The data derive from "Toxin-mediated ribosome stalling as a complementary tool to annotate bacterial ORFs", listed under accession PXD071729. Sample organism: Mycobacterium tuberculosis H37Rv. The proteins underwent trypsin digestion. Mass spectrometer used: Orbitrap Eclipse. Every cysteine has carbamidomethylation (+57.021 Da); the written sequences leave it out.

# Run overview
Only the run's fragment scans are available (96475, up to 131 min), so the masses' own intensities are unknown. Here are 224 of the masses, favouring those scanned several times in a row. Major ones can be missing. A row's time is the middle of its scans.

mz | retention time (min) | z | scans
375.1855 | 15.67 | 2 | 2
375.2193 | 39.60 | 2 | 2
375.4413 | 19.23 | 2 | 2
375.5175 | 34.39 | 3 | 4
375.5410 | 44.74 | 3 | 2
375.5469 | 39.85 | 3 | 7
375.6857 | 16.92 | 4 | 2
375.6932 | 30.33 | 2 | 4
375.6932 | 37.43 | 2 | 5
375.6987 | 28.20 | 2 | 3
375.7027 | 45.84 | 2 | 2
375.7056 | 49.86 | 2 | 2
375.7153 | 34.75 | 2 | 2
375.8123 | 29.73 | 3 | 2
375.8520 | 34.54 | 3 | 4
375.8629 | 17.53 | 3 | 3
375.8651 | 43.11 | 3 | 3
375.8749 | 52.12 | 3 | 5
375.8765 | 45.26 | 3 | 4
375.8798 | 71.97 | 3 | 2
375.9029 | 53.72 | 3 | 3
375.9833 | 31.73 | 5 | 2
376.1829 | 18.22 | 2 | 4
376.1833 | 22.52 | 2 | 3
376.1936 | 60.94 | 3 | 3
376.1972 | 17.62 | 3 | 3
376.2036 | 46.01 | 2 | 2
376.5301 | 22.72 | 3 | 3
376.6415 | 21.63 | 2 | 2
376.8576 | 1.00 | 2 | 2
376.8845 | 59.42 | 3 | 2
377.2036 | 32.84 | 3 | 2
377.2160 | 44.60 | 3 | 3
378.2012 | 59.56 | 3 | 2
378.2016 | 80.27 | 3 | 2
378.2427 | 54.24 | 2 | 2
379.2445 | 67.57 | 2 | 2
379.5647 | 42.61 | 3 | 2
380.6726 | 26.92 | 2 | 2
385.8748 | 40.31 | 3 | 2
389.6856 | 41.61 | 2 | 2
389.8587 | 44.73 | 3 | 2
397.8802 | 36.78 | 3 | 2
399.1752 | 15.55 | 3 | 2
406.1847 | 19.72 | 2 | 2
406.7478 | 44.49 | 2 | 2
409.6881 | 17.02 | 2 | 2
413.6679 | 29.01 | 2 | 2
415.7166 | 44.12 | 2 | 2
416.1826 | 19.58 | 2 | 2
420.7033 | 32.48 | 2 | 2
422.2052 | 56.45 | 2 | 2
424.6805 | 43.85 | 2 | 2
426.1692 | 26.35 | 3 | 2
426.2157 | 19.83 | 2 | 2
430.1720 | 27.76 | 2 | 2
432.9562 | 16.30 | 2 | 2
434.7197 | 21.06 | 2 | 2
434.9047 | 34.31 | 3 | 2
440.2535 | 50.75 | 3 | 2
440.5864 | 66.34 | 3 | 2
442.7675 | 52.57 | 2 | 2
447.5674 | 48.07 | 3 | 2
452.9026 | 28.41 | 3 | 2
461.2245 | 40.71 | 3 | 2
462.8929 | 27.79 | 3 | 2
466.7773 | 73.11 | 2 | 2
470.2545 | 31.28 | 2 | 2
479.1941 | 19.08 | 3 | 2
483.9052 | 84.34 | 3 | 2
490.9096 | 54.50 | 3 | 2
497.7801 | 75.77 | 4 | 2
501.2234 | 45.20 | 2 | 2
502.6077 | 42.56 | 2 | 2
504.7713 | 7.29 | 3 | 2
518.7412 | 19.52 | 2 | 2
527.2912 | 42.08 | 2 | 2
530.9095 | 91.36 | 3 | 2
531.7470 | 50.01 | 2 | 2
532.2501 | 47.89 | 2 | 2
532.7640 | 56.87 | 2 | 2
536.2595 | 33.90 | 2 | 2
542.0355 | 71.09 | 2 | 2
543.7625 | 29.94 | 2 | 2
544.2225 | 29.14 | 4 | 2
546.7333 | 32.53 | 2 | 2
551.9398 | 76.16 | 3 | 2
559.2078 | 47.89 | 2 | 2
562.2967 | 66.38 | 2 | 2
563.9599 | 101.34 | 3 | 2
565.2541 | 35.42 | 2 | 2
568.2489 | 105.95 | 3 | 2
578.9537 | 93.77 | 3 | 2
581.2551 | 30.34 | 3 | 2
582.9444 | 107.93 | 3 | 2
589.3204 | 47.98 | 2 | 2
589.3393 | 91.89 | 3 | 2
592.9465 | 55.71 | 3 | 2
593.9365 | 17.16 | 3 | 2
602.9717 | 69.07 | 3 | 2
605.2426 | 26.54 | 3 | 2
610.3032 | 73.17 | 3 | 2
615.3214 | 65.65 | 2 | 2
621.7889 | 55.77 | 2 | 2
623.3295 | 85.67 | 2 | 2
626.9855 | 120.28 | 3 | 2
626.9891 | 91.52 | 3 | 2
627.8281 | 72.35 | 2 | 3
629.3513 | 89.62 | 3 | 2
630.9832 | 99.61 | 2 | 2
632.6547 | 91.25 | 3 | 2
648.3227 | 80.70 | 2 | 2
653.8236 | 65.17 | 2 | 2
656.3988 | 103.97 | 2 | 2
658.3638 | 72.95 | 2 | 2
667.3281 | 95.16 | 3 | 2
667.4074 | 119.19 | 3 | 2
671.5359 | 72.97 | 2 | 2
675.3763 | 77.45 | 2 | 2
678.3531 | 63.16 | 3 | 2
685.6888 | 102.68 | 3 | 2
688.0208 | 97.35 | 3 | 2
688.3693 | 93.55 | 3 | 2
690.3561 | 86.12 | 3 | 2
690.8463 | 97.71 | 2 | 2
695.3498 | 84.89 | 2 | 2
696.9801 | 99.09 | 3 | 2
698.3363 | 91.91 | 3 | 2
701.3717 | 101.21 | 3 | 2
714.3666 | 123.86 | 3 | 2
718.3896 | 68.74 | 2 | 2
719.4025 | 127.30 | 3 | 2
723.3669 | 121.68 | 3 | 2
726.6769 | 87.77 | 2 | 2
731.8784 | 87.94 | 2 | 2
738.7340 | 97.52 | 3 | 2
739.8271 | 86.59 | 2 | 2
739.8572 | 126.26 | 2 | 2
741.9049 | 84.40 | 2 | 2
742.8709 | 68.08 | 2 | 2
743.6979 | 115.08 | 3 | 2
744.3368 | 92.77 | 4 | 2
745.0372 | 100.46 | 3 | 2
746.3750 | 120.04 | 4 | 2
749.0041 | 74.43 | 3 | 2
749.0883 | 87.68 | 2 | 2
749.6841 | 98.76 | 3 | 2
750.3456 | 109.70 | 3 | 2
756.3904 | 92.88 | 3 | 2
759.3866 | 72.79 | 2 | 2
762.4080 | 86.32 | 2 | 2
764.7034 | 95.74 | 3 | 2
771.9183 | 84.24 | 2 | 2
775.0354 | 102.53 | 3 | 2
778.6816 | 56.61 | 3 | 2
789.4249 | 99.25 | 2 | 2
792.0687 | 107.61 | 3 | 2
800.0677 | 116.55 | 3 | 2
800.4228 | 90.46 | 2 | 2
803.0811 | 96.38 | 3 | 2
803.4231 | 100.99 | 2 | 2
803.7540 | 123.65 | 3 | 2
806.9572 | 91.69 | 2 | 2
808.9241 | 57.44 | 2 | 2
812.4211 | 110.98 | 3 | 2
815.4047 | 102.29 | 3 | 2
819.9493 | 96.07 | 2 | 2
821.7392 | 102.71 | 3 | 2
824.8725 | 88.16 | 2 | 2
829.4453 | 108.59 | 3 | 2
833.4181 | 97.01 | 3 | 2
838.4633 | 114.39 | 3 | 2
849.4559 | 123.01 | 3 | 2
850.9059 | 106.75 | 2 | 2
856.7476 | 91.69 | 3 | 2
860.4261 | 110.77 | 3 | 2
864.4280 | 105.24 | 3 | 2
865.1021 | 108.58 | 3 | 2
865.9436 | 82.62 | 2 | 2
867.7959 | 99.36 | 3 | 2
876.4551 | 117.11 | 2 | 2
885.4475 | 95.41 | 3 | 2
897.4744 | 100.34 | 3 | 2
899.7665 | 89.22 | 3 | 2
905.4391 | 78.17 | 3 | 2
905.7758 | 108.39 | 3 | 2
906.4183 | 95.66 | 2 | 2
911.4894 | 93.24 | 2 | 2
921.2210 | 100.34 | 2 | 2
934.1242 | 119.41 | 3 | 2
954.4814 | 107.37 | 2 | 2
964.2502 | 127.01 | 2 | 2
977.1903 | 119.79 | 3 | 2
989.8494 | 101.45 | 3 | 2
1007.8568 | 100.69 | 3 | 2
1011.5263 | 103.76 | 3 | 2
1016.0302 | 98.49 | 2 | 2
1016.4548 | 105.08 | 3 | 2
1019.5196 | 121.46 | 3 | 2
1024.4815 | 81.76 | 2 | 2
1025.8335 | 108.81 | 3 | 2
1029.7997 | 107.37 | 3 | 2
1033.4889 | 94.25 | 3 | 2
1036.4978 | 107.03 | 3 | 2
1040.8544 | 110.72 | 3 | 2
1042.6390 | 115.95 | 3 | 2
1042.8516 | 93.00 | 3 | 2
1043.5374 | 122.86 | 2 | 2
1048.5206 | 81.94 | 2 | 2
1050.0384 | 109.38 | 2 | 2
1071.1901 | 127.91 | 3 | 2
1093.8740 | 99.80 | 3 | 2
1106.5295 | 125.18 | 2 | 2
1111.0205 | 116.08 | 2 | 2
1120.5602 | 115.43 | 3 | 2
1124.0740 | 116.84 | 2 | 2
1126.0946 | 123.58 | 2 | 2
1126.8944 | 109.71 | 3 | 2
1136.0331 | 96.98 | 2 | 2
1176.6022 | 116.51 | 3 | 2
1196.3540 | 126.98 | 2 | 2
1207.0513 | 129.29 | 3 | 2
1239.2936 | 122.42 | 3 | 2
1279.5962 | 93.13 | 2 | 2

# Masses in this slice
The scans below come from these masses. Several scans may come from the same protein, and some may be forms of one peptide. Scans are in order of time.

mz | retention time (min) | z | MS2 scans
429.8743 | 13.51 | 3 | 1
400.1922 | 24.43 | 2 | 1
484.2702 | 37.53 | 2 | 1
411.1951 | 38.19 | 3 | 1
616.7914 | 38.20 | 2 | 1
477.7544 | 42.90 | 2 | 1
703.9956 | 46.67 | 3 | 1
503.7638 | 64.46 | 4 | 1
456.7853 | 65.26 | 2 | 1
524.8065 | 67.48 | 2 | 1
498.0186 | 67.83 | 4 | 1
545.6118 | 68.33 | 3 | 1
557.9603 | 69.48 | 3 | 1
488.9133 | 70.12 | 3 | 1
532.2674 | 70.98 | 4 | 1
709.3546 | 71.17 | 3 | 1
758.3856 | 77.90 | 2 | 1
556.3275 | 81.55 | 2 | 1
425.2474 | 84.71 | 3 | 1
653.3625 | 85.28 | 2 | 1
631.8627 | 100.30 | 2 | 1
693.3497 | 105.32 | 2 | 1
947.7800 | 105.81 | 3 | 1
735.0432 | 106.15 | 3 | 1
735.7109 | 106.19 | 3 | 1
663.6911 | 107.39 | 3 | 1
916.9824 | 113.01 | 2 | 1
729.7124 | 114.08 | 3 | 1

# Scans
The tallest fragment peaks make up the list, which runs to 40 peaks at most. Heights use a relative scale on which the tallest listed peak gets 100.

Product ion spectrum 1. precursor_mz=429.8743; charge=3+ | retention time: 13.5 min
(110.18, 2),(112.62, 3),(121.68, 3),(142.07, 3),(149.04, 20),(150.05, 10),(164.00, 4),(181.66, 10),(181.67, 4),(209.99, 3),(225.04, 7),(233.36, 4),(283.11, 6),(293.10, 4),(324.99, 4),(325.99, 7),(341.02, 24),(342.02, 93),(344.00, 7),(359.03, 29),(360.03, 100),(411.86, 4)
Sequence: no confident match

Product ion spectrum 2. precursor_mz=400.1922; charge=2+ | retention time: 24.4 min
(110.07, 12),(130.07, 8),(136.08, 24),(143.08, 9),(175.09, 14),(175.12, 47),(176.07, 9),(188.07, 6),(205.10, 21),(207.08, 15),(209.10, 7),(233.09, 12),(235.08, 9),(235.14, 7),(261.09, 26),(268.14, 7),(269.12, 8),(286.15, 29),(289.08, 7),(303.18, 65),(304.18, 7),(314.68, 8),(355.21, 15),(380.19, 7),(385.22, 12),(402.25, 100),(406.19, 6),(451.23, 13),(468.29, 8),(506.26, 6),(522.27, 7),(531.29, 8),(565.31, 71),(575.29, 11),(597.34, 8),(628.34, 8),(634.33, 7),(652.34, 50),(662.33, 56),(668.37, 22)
Sequence: M[+15.9949]ASTAFR
Confidence: 35%
Lower-ranked matches: M[+15.9949]SATAFR 10%
Source protein: Uncharacterized protein (ERS007739_03499, A0A916LDR3), if the peptide is right
Annotation (first sequence): y1 175.12, y2-H2O 304.18, y6-H2O 634.33, y6 652.34
Looks chimeric with: MAELHAK/2 at m/z 400.21, with y3 355.21, y4 468.29, y5 597.34, y6 668.37

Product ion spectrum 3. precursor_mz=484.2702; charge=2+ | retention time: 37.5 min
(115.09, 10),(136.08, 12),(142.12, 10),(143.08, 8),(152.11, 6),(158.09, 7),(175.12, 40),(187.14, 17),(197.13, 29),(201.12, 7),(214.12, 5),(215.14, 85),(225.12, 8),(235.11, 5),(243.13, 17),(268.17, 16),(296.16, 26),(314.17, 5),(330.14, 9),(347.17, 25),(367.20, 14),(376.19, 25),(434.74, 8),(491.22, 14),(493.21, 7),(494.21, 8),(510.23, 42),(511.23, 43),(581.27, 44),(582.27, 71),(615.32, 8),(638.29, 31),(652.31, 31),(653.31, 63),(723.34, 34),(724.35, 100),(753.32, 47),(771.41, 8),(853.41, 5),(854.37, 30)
Sequence: VPGVGTGAPGR
Confidence: 90%
Lower-ranked matches: none in contention
Source protein: Uncharacterized protein Rv2850c (Rv2850c, P9WPR3)
Annotation: y1-NH3 158.09, y1 175.12, b2 197.13, y10(2+) 434.74, y7 615.32, y9 771.41
Looks chimeric with: ELAAAYGDR/2 at m/z 483.24, with b2 243.13, b3 314.17, y3 347.17, y4 510.23, y5 581.27, y6 652.31, y7 723.34

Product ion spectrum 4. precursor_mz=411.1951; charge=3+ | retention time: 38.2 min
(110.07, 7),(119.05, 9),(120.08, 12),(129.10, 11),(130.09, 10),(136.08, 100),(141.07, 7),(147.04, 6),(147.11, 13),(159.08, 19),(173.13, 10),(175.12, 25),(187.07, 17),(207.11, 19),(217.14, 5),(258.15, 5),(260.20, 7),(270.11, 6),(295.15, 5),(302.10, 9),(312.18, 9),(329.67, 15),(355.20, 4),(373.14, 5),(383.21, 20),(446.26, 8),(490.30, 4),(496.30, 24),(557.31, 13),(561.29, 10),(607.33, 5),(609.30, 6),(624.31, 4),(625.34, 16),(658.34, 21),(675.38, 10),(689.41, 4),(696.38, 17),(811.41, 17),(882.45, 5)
Sequence: YADADAELAHR
Confidence: 99%
Lower-ranked matches: none in contention
Source protein: Uncharacterized protein Rv2850c (Rv2850c, P9WPR3)
Annotation: immonium H 110.07, immonium Y 136.08, internal-AD-CO 159.08, y1 175.12, internal-AD 187.07, a2 207.11, y2-NH3 295.15, internal-DAD 302.10, y2 312.18, internal-ADAD 373.14, y3 383.21, y4 496.30, y5-H2O 607.33, y5 625.34, y6 696.38, y7 811.41, y8 882.45

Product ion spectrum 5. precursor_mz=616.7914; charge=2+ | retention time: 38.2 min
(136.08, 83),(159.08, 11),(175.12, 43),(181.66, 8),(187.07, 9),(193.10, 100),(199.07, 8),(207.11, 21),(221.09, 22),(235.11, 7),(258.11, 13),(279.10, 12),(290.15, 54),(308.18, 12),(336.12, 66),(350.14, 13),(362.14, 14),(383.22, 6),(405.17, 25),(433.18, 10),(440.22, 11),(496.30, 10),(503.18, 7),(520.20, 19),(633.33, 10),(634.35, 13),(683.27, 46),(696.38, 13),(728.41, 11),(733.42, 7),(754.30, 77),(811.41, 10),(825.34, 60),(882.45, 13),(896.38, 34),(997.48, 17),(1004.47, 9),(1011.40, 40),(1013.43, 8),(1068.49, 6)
Sequence: YADADAELAHR as its M+1 isotope
Confidence: 99%
Lower-ranked matches: none in contention
Source protein: Uncharacterized protein Rv2850c (Rv2850c, P9WPR3)
Annotation: immonium Y 136.08, y1 175.12, a2 207.11, b2 235.11, internal-ADA 258.11, b3 350.14, y3 383.22, y4 496.30, y6 696.38, y7 811.41, y8 882.45, y9 997.48

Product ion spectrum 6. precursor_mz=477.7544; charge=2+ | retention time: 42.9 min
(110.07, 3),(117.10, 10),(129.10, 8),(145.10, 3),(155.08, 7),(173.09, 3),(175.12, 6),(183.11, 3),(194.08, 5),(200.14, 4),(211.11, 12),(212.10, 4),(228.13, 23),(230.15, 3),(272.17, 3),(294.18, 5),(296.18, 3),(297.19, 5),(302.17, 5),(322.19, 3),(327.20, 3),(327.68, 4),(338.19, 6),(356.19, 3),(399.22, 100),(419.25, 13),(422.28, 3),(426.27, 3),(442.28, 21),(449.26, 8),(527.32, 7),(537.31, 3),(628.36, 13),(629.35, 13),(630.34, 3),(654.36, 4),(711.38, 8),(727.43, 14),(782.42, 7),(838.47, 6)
Sequence: ATAGPDPLGR
Confidence: 99%
Lower-ranked matches: none in contention
Source protein: Uncharacterized protein Rv2850c (Rv2850c, P9WPR3)
Annotation: a2 145.10, b2-H2O 155.08, b2 173.09, y1 175.12, y6(2+) 327.68, y7(2+) 356.19, y4 442.28, y6 654.36, y7 711.38, y8 782.42
Looks chimeric with: VQVTKPPVS/2 at m/z 477.78, with b2 228.13, y3 302.17, b3 327.20, y4 399.22, y5 527.32, y7 727.43

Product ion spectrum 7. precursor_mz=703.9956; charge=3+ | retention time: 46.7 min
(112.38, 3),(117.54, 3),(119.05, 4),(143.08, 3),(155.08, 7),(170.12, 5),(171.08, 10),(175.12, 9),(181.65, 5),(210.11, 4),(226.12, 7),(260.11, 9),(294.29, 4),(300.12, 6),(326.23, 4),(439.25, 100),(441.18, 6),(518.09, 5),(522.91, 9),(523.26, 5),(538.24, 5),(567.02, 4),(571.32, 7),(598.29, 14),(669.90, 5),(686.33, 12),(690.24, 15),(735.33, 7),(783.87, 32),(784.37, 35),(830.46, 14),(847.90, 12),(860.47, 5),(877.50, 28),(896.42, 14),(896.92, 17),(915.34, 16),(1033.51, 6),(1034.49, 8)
Sequence: STEPGAPSSMGDDPPRPASPR as its M+1 isotope
Confidence: 90%
Lower-ranked matches: none in contention
Source protein: Uncharacterized protein Rv2850c (Rv2850c, P9WPR3)
Annotation: internal-PG 155.08, b2-H2O 171.08, y1 175.12, internal-PGA 226.12, b3-H2O 300.12, y8(2+) 439.25, y15(2+) 783.87, y15(2+) isotope 784.37, y17(2+) 847.90, y8-NH3 860.47, y8 877.50, y18(2+) 896.42, y18(2+) isotope 896.92

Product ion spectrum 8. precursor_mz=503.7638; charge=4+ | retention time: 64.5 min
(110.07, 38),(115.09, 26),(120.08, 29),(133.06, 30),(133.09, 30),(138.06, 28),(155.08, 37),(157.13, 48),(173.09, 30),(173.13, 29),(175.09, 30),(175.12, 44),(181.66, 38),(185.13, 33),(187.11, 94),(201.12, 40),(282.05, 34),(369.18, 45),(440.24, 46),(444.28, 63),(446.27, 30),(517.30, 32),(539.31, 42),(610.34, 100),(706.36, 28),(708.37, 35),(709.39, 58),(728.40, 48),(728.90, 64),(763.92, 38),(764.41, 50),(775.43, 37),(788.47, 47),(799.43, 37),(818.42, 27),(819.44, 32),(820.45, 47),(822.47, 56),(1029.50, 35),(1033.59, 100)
Sequence: EADVAAGLDHPNIVAVHQR
Confidence: 90%
Lower-ranked matches: none in contention
Source protein: Serine/threonine-protein kinase PknJ (pknJ, P9WI67)
Annotation: immonium H 110.07, a2 173.09, y1 175.12, y3 440.24, y9(2+) 517.30, y4 539.31, y5 610.34, y13(2+) 728.40, y13(2+) isotope 728.90, y14(2+) 763.92, y14(2+) isotope 764.41, y15(2+) 799.43, y9 1033.59

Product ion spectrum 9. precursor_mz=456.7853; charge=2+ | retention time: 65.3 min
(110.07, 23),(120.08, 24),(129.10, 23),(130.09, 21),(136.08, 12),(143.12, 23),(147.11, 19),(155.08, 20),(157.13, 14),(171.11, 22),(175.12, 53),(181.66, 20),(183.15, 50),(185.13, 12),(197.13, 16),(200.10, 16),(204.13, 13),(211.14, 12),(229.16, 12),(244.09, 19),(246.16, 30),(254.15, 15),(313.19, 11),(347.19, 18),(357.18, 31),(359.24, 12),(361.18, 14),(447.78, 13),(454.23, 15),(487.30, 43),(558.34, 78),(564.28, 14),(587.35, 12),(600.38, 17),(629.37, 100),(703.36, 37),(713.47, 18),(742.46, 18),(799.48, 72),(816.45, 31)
Sequence: LGLAAQLAR
Confidence: 99%
Lower-ranked matches: none in contention
Source protein: Uncharacterized protein Rv2850c (Rv2850c, P9WPR3)
Annotation: a2 143.12, internal-LA-CO 157.13, b2 171.11, y1 175.12, internal-LA 185.13, internal-AQ 200.10, y2 246.16, internal-AQL 313.19, y3 359.24, parent-H2O(2+) 447.78, y4 487.30, y5 558.34, y6 629.37, y7 742.46, y8 799.48

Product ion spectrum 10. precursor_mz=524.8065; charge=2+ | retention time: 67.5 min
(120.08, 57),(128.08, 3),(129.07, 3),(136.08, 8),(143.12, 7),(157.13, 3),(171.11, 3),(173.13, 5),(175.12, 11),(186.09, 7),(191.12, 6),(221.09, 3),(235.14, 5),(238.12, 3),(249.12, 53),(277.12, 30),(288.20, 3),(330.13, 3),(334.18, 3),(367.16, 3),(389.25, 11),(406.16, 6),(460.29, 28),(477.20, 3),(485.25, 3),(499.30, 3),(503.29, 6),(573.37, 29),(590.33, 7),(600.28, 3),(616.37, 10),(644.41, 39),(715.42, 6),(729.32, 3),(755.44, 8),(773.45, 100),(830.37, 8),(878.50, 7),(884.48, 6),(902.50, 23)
Sequence: AVYVIGEVAK
Confidence: 99%
Lower-ranked matches: none in contention
Source protein: Serine/threonine-protein kinase PknJ (pknJ, P9WI67)
Annotation: immonium Y 136.08, a2 143.12, b2 171.11, b3 334.18, y5 503.29, y6 616.37, y7 715.42, y8 878.50, b9-H2O 884.48, b9 902.50
Looks chimeric with: FEEALATIR/2 at m/z 525.29, with y1 175.12, b2 277.12, y2 288.20, y3 389.25, b3 406.16, y4 460.29, b4 477.20, y5 573.37, y6 644.41, y7 773.45

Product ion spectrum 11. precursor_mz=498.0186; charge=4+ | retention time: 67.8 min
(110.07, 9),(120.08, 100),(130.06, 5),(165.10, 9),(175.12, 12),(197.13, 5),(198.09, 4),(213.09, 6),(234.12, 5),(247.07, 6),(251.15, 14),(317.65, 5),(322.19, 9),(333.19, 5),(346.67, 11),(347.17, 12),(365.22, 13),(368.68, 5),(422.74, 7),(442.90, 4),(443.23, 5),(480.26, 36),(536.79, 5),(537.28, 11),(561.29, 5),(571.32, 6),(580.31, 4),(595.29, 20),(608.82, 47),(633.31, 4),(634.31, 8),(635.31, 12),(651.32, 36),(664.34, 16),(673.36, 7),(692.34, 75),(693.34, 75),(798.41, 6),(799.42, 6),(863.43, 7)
Sequence: QHEATLLLSPTSSAHIAGR
Confidence: 60%
Lower-ranked matches: none in contention
Source protein: Uncharacterized protein Rv2850c (Rv2850c, P9WPR3), if the peptide is right
Annotation: immonium H 110.07, y1 175.12, b3(2+) 198.09, b10-H2O(2+) 536.79, b10-NH3(2+) 537.28, y8 798.41
Looks chimeric with: LHATNNFPDFTGR/3 at m/z 497.24, with b2 251.15, b3 322.19, y3 333.19, y4 480.26, y5 595.29, b6 651.32, y6 692.34

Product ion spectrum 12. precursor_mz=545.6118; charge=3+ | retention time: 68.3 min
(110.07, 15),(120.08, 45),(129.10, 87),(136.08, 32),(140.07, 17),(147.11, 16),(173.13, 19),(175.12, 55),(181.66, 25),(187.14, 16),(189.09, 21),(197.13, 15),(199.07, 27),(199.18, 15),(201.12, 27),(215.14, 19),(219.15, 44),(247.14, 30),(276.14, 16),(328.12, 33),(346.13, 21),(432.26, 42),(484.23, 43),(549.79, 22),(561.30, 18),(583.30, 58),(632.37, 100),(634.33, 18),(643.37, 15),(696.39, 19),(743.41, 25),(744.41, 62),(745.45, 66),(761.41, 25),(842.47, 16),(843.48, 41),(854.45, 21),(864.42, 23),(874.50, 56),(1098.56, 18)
Sequence: M[+15.9949]KPYPFSAIVGHDR as its M+1 isotope
Confidence: 99%
Lower-ranked matches: none in contention
Source protein: Uncharacterized protein Rv2850c (Rv2850c, P9WPR3)
Annotation: immonium H 110.07, immonium F 120.08, immonium Y 136.08, y1 175.12, b2 276.14, y4 484.23, y10(2+) 549.79, y5 583.30, y6 696.39, y8 854.45, y10 1098.56

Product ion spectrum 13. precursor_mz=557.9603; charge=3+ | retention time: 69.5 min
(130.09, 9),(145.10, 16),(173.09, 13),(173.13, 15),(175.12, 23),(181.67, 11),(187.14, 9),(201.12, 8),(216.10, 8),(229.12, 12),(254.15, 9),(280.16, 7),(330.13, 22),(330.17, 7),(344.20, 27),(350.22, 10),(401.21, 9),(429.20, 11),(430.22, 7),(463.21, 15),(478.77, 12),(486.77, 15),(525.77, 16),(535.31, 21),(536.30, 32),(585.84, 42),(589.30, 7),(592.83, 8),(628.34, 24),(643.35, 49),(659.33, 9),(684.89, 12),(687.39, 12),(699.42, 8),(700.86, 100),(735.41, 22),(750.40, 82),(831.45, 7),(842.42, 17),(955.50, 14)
Sequence: ATVDDVVLGDNELRR
Confidence: 99%
Lower-ranked matches: none in contention
Source protein: Uncharacterized protein Rv2850c (Rv2850c, P9WPR3)
Annotation: a2 145.10, b2 173.09, internal-TV-CO 173.13, y1 175.12, internal-TV 201.12, b3-H2O 254.15, internal-VDD 330.13, y5(2+) 344.20, internal-VDDV 429.20, y8(2+) 486.77, y9(2+) 536.30, y10(2+) 585.84, y11(2+) 643.35, y5 687.39, y12(2+) 700.86, y13(2+) 750.40, y7-NH3 842.42, y8-NH3 955.50

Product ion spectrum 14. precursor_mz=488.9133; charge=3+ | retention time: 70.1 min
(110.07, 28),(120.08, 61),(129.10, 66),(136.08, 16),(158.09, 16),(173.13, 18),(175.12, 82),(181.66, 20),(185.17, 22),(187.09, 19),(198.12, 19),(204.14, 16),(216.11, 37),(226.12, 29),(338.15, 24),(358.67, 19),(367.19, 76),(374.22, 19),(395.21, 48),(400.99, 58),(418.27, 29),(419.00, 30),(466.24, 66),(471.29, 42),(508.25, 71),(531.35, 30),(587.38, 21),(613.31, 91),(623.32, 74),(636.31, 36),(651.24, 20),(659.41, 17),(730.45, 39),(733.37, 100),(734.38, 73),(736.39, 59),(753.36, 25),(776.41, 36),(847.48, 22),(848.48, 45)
Sequence: AHELSAGSVFAGYR
Confidence: 99%
Lower-ranked matches: none in contention
Source protein: Serine/threonine-protein kinase PknJ (pknJ, P9WI67)
Annotation: immonium H 110.07, immonium F 120.08, immonium Y 136.08, y1-NH3 158.09, y1 175.12, b4(2+) 226.12, b3 338.15, y3 395.21, y4 466.24, y5 613.31, b8 753.36
Looks chimeric with: KNEPPGIAQITLGK/3 at m/z 489.28, with y2 204.14, y4 418.27, y5 531.35, b6 623.32, y6 659.41, y7 730.45

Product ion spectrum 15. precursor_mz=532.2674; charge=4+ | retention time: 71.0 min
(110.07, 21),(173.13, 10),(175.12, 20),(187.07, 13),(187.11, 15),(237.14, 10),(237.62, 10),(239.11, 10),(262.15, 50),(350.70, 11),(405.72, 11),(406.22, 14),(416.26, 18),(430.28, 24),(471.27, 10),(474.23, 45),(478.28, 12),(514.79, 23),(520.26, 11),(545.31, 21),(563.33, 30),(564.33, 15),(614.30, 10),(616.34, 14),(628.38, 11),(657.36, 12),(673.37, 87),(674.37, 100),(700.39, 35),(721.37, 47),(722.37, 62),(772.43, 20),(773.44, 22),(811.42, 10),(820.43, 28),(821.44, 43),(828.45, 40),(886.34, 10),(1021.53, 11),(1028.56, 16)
Sequence: IATHCTEADVSIQHFGLAR
Confidence: 99%
Lower-ranked matches: none in contention
Source protein: 4-hydroxy-2-oxohexanoate aldolase (hsaF, P9WMK5)
Annotation: immonium H 110.07, y1 175.12, y6(2+) 350.70, y7-NH3(2+) 406.22, y4 416.26, y8(2+) 471.27, y9(2+) 514.79, y5 563.33, y10(2+) 564.33, y16(3+) 614.30, y12(2+) 657.36, y6 700.39, y7-NH3 811.42, y7 828.45, y9 1028.56
Looks chimeric with: HVQLAGDVVGADALAR/3 at m/z 531.29, with b2 237.14, y4 430.28, b4 478.28, y5 545.31, y6 616.34, y7 673.37, b7 721.37, y8 772.43, b8 820.43

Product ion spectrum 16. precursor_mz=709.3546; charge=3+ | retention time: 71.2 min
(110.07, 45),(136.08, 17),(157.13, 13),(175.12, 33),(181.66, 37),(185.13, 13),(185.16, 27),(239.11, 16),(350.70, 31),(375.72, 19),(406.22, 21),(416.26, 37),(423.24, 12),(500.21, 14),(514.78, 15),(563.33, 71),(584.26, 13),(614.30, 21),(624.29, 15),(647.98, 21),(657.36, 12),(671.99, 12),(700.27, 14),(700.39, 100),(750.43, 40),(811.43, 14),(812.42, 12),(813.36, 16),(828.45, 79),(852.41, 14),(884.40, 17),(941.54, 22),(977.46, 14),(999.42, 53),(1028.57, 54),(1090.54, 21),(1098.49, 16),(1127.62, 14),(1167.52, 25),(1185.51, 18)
Same neutral mass as scan 15, in a different charge state and at about the same time. The peaks in common include that scan's y5, y6, y6(2+), y7, y9, y9(2+), y12(2+) and y16(3+).
Sequence: IATHCTEADVSIQHFGLAR
Confidence: 99%
Lower-ranked matches: none in contention
Source protein: 4-hydroxy-2-oxohexanoate aldolase (hsaF, P9WMK5)
Annotation: immonium H 110.07, a2 157.13, y1 175.12, b2 185.13, internal-TH 239.11, y6(2+) 350.70, y7-NH3(2+) 406.22, y4 416.26, b4 423.24, b9(2+) 500.21, y9(2+) 514.78, y5 563.33, b11-H2O(2+) 584.26, y16(3+) 614.30, y17(3+) 647.98, y12(2+) 657.36, y6 700.39, y7-NH3 811.43, b7 813.36, y7 828.45, y15(2+) 852.41, b8 884.40, y8 941.54, b9 999.42, y9 1028.57, b10 1098.49, y10 1127.62, b11-H2O 1167.52, b11 1185.51

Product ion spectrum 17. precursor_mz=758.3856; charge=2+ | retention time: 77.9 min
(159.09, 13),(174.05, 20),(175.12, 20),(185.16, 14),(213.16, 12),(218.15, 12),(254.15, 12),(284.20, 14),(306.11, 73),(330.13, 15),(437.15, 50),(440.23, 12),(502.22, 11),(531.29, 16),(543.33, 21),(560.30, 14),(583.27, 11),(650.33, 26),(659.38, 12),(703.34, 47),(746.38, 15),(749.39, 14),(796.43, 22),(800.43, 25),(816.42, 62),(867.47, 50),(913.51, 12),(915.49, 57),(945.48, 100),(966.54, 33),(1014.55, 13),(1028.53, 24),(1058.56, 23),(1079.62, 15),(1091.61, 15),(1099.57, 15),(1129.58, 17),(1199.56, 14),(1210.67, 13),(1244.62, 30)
Sequence: ATVDDVVLGDNELR
Confidence: 99%
Lower-ranked matches: none in contention
Source protein: Uncharacterized protein Rv2850c (Rv2850c, P9WPR3)
Annotation: y1 175.12, b3-H2O 254.15, internal-VDD 330.13, b5 502.22, y4 531.29, b6-H2O 583.27, y6 703.34, parent-H2O(2+) 749.39, y7 816.42, y8 915.49, y9 1014.55, y10 1129.58, y11 1244.62
Looks chimeric with: TTTLADLGAEPSAIR/2 at m/z 758.40, with y5 543.33, y8 800.43, y9 913.51, y11 1099.57

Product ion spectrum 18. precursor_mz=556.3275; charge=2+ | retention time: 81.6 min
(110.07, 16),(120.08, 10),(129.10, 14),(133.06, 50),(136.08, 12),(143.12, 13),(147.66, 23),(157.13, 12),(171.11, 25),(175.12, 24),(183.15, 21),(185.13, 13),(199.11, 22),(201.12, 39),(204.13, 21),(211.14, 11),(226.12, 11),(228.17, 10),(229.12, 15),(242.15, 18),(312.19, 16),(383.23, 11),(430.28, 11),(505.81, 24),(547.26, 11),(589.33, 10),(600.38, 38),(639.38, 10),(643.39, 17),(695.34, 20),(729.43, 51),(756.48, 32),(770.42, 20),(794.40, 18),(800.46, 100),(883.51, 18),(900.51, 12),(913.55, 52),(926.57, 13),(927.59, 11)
Sequence: TPLAEGLLAAR
Confidence: 99%
Lower-ranked matches: none in contention
Source protein: Uncharacterized protein Rv2850c (Rv2850c, P9WPR3)
Annotation: internal-LA-CO 157.13, a2 171.11, y1 175.12, internal-PL-CO 183.15, internal-LA 185.13, b2 199.11, internal-PL 211.14, b3 312.19, b4 383.23, y4 430.28, y10(2+) 505.81, y6 600.38, y7 729.43, y8 800.46, y9 913.55

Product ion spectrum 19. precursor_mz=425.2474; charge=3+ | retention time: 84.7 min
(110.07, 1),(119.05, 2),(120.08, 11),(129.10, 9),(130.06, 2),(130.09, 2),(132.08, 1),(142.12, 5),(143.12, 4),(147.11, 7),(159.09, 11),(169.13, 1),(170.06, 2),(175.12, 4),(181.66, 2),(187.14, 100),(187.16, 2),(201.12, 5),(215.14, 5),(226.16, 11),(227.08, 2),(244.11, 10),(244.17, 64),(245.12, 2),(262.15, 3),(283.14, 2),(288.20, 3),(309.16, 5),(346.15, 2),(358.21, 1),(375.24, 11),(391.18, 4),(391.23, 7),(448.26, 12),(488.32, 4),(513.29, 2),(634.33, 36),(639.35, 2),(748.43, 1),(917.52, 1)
Sequence: DIKPANFLLSR
Confidence: 90%
Lower-ranked matches: none in contention
Source protein: Serine/threonine-protein kinase PknJ (pknJ, P9WI67)
Annotation: immonium F 120.08, y1 175.12, a2 201.12, y2-NH3 245.12, y2 262.15, y3-NH3 358.21, y3 375.24, y4 488.32, b6 639.35, y8 917.52

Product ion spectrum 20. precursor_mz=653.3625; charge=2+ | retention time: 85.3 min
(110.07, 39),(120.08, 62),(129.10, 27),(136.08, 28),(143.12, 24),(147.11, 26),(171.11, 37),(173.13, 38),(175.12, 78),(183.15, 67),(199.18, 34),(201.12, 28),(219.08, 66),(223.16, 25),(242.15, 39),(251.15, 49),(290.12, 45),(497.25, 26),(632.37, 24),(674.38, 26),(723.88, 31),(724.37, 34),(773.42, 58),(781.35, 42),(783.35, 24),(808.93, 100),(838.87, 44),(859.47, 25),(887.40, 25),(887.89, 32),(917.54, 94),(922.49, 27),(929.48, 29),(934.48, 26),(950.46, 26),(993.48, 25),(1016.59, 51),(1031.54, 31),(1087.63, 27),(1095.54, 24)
Sequence: M[+15.9949]AAVSGATLSLLR
Confidence: 90%
Lower-ranked matches: none in contention
Source protein: Uncharacterized protein Rv2850c (Rv2850c, P9WPR3)
Annotation: y1 175.12, b2 219.08, internal-AAV 242.15, b3 290.12, y9 917.54

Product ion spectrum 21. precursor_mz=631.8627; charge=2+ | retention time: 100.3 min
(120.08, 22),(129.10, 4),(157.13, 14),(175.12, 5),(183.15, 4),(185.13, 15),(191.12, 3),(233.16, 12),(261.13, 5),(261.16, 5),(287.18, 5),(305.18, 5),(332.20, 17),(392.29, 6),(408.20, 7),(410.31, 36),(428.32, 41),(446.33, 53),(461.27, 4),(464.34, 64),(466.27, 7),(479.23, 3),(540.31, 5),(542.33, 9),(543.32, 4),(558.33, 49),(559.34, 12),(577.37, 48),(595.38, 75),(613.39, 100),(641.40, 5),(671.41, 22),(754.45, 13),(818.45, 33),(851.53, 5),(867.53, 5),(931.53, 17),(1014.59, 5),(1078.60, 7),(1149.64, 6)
Sequence: IAFLM[+15.9949]LPGVGTK
Confidence: 99%
Lower-ranked matches: none in contention
Source protein: 4-hydroxy-2-oxohexanoate aldolase (hsaF, P9WMK5)
Annotation: immonium F 120.08, y1-H2O 129.10, a2 157.13, b2 185.13, y3-H2O 287.18, y3 305.18, b3 332.20, internal-FLM[+15.9949] 408.20, y5 461.27, y9(2+) 466.27, internal-AFLM[+15.9949] 479.23, y6-H2O 540.31, y6 558.33, y7 671.41, y8-CH4SO 754.45, y8 818.45, y9-CH4SO 867.53, y9 931.53, y10 1078.60, y11 1149.64

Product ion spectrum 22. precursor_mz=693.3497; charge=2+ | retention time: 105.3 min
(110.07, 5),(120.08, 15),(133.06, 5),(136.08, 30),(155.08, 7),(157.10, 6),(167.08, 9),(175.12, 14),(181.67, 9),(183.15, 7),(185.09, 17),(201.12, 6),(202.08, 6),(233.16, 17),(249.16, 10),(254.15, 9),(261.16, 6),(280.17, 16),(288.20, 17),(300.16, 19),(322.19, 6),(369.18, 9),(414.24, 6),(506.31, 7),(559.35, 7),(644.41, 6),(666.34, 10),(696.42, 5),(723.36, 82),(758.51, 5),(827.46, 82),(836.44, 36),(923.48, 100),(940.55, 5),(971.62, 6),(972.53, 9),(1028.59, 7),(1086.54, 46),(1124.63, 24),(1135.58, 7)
Sequence: ADLYSLGCALFR
Confidence: 99%
Lower-ranked matches: none in contention
Source protein: Serine/threonine-protein kinase PknJ (pknJ, P9WI67)
Annotation: immonium F 120.08, immonium Y 136.08, y1 175.12, internal-SL 201.12, internal-LF-CO 233.16, internal-LF 261.16, b3 300.16, y2 322.19, y4 506.31, y5 666.34, y6 723.36, y7 836.44, y8 923.48, y9 1086.54

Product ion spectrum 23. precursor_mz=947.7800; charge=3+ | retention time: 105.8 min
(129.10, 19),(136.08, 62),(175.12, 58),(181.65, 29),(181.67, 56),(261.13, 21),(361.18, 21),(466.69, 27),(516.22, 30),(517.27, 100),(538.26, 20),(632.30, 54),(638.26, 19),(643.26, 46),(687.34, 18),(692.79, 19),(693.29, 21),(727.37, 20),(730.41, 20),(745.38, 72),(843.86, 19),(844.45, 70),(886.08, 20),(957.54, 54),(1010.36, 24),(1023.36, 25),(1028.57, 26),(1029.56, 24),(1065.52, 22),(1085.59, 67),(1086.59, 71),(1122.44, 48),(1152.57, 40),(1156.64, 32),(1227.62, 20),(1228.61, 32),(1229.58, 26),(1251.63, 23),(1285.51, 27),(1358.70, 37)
Sequence: IM[+15.9949]ADAGCQCVYVVDSAGALVLDGVADR
Confidence: 99%
Lower-ranked matches: none in contention
Source protein: 4-hydroxy-2-oxohexanoate aldolase (hsaF, P9WMK5)
Annotation: immonium Y 136.08, y1 175.12, b2 261.13, y3 361.18, y5 517.27, y6 632.30, y7-H2O 727.37, y7 745.38, y8 844.45, y9 957.54, b9 1023.36, y10 1028.57, y11 1085.59, y11 isotope 1086.59, b10 1122.44, y12 1156.64, b11 1285.51, y14 1358.70

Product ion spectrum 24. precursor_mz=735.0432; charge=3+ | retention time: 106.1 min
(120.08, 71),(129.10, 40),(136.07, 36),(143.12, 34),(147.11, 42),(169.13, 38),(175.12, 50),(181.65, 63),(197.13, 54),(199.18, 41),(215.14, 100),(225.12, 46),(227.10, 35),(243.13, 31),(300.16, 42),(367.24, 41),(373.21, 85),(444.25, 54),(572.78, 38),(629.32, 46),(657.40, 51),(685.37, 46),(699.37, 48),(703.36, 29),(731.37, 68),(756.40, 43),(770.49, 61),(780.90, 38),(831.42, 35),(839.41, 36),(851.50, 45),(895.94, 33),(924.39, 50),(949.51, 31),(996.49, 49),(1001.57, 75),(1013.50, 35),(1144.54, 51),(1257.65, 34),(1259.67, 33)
Sequence: ELGLETVGFLMM[+15.9949]AHTIAPEK
Confidence: 95%
Lower-ranked matches: none in contention
Source protein: 4-hydroxy-2-oxohexanoate aldolase (hsaF, P9WMK5)
Annotation: immonium F 120.08, y1-H2O 129.10, y1 147.11, a2 215.14, b2-H2O 225.12, internal-PE 227.10, b2 243.13, b3 300.16, y3 373.21, y4 444.25, y10(2+) 572.78, y11(2+) 629.32, y13-CH4SO(2+) 699.37, y13(2+) 731.37, y14(2+) 780.90, y15(2+) 831.42, y16(2+) 895.94, y9-CH4SO 949.51, y9-NH3 996.49, y10 1144.54

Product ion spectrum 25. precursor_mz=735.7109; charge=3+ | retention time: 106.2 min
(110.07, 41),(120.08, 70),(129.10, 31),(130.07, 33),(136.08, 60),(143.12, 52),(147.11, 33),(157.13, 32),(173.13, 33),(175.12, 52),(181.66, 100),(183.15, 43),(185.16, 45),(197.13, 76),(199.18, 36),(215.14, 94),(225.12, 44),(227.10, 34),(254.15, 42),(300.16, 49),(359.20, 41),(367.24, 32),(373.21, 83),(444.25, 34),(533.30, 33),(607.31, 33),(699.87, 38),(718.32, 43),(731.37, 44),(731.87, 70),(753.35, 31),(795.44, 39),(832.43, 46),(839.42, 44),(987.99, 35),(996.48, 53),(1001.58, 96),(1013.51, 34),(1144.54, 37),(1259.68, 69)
Sequence: ELGLETVGFLMM[+15.9949]AHTIAPEK as its M+2 isotope
Confidence: 85%
Lower-ranked matches: ELGLETVGFLM[+15.9949]MAHTIAPEK as its M+2 isotope 5%
Source protein: 4-hydroxy-2-oxohexanoate aldolase (hsaF, P9WMK5)
Annotation (first sequence): immonium H 110.07, immonium F 120.08, y1-H2O 129.10, y2-NH3(2+) 130.07, y1 147.11, a2 215.14, b2-H2O 225.12, b3 300.16, y3 373.21, y4 444.25, y13(2+) 731.37, y13(2+) isotope 731.87, y7 795.44, y9-NH3 996.48, y9 1013.51, y10 1144.54

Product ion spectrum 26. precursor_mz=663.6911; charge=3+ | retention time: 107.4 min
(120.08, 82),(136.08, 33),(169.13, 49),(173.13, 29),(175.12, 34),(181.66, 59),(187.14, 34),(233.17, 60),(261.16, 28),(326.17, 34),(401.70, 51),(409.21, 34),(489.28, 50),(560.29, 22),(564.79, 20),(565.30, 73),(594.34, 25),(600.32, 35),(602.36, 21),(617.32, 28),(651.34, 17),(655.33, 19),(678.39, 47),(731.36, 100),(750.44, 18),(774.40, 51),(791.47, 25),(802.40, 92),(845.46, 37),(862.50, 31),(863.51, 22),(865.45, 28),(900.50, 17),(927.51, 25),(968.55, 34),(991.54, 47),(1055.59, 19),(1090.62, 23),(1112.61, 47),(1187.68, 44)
Sequence: RFGAGAGNAPVEALIGVFDK
Confidence: 99%
Lower-ranked matches: none in contention
Source protein: 4-hydroxy-2-oxohexanoate aldolase (hsaF, P9WMK5)
Annotation: immonium F 120.08, internal-PVE 326.17, b9(2+) 401.70, y3 409.21, b6 560.29, y5 565.30, y11(2+) 594.34, b7 617.32, y6 678.39, b8 731.36, a9 774.40, y7 791.47, b9 802.40, y8 862.50, y9 991.54, y10 1090.62, y11 1187.68

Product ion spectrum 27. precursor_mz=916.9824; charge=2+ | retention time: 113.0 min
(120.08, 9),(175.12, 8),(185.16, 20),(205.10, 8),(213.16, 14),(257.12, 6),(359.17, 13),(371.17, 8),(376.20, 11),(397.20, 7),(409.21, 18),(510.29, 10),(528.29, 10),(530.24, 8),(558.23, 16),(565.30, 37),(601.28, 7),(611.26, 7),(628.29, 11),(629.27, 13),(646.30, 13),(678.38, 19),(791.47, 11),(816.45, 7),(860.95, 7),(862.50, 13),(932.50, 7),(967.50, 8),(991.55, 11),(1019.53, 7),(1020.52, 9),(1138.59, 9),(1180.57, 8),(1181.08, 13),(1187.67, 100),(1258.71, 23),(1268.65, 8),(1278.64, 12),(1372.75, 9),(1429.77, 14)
Against scan 26, this peptide measures about 156.10 Da lighter. Shared peaks include that scan's y3, y5, y6, y7, y8, y9 and y11. Moved by the same mass: scan 26's b9 to 646.30 (b8 here).
Sequence: FGAGAGNAPVEALIGVFDK
Confidence: 99%
Lower-ranked matches: none in contention
Source protein: 4-hydroxy-2-oxohexanoate aldolase (hsaF, P9WMK5)
Annotation: immonium F 120.08, b2 205.10, internal-GAGA 257.12, y3 409.21, internal-PVEAL 510.29, b7-NH3 558.23, y5 565.30, b8-H2O 628.29, b8-NH3 629.27, b8 646.30, y6 678.38, y7 791.47, y8 862.50, y9 991.55, y11 1187.67, y12 1258.71, y13 1372.75, y14 1429.77

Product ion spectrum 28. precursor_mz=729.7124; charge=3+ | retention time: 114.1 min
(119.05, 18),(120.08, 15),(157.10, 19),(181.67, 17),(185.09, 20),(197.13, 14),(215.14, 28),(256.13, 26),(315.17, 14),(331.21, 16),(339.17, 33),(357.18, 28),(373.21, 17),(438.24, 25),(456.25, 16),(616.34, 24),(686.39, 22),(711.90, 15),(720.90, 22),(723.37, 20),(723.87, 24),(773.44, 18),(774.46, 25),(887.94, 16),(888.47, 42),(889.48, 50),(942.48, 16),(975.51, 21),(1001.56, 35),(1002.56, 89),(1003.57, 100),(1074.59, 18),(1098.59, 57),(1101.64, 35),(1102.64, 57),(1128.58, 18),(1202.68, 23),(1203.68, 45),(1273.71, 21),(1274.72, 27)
Relative to scan 24, the neutral mass is about 15.99 Da lighter. Shared peaks include scan 24's y3. Moved by the same mass, divided by the ion's charge: that scan's y13(2+) to 723.37, y16(2+) to 887.94.
Sequence: ELGLETVGFLMMAHTIAPEK
Confidence: 60%
Lower-ranked matches: none in contention
Source protein: 4-hydroxy-2-oxohexanoate aldolase (hsaF, P9WMK5), if the peptide is right
Annotation: immonium F 120.08, a2 215.14, y3 373.21, y13(2+) 723.37, y13(2+) isotope 723.87, y16(2+) 887.94, y10 1128.58
Looks chimeric with: SPATVLDSILEGVR/2 at m/z 728.90, with b2 185.09, b3 256.13, y3 331.21, b4 357.18, b5 456.25, y8 888.47, y9 1001.56

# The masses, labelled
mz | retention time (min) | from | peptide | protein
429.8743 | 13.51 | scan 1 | unassigned | -
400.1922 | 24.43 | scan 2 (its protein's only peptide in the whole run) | M[+15.9949]ASTAFR (only a guess) | Uncharacterized protein (A0A916LDR3), if the peptide is right (rests on one peptide)
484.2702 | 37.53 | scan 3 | VPGVGTGAPGR | Rv2850c
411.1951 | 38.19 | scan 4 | YADADAELAHR | Rv2850c
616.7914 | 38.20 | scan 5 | YADADAELAHR as its M+1 isotope | Rv2850c
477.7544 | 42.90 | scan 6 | ATAGPDPLGR | Rv2850c
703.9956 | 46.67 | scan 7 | STEPGAPSSMGDDPPRPASPR as its M+1 isotope | Rv2850c
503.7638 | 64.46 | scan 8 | EADVAAGLDHPNIVAVHQR | pknJ
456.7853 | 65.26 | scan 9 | LGLAAQLAR | Rv2850c
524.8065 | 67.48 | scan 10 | AVYVIGEVAK | pknJ
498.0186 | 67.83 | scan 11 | QHEATLLLSPTSSAHIAGR (uncertain) | Rv2850c, if the peptide is right
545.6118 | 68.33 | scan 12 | M[+15.9949]KPYPFSAIVGHDR as its M+1 isotope | Rv2850c
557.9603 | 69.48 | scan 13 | ATVDDVVLGDNELRR | Rv2850c
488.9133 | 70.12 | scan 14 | AHELSAGSVFAGYR | pknJ
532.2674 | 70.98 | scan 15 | IATHCTEADVSIQHFGLAR | hsaF
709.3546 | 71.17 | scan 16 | IATHCTEADVSIQHFGLAR | hsaF
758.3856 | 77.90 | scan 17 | ATVDDVVLGDNELR | Rv2850c
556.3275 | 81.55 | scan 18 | TPLAEGLLAAR | Rv2850c
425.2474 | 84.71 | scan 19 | DIKPANFLLSR | pknJ
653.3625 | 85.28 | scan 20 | M[+15.9949]AAVSGATLSLLR | Rv2850c
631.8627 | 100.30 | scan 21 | IAFLM[+15.9949]LPGVGTK | hsaF
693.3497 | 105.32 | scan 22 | ADLYSLGCALFR | pknJ
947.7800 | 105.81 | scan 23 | IM[+15.9949]ADAGCQCVYVVDSAGALVLDGVADR | hsaF
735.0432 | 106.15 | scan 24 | ELGLETVGFLMM[+15.9949]AHTIAPEK | hsaF
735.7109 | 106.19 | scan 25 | ELGLETVGFLMM[+15.9949]AHTIAPEK as its M+2 isotope (site uncertain) | hsaF
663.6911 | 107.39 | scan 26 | RFGAGAGNAPVEALIGVFDK | hsaF
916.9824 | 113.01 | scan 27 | FGAGAGNAPVEALIGVFDK | hsaF
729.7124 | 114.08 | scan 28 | ELGLETVGFLMMAHTIAPEK (uncertain) | hsaF, if the peptide is right

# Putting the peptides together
- Scans 3, 4, 5, 6, 7, 9, 12, 13, 17, 18 and 20: 10 peptides of Uncharacterized protein Rv2850c (Rv2850c, P9WPR3). These scans cover residues 1-14, 202-212, 218-232, 336-356, 378-388, 468-480, 525-535, 560-569 and 596-604 of its 629 residues. Scan 11 may belong here too.
- Scans 8, 10, 14, 19 and 22: 5 peptides of Serine/threonine-protein kinase PknJ (pknJ, P9WI67). These scans cover residues 2-15, 62-80, 113-122, 136-146 and 197-208 of its 589 residues.
- Scans 15, 16, 21, 23, 24, 25, 26 and 27: 6 peptides of 4-hydroxy-2-oxohexanoate aldolase (hsaF, P9WMK5). These scans cover residues 83-94, 110-148, 155-181 and 227-246 of its 346 residues. Scan 28 may belong here too.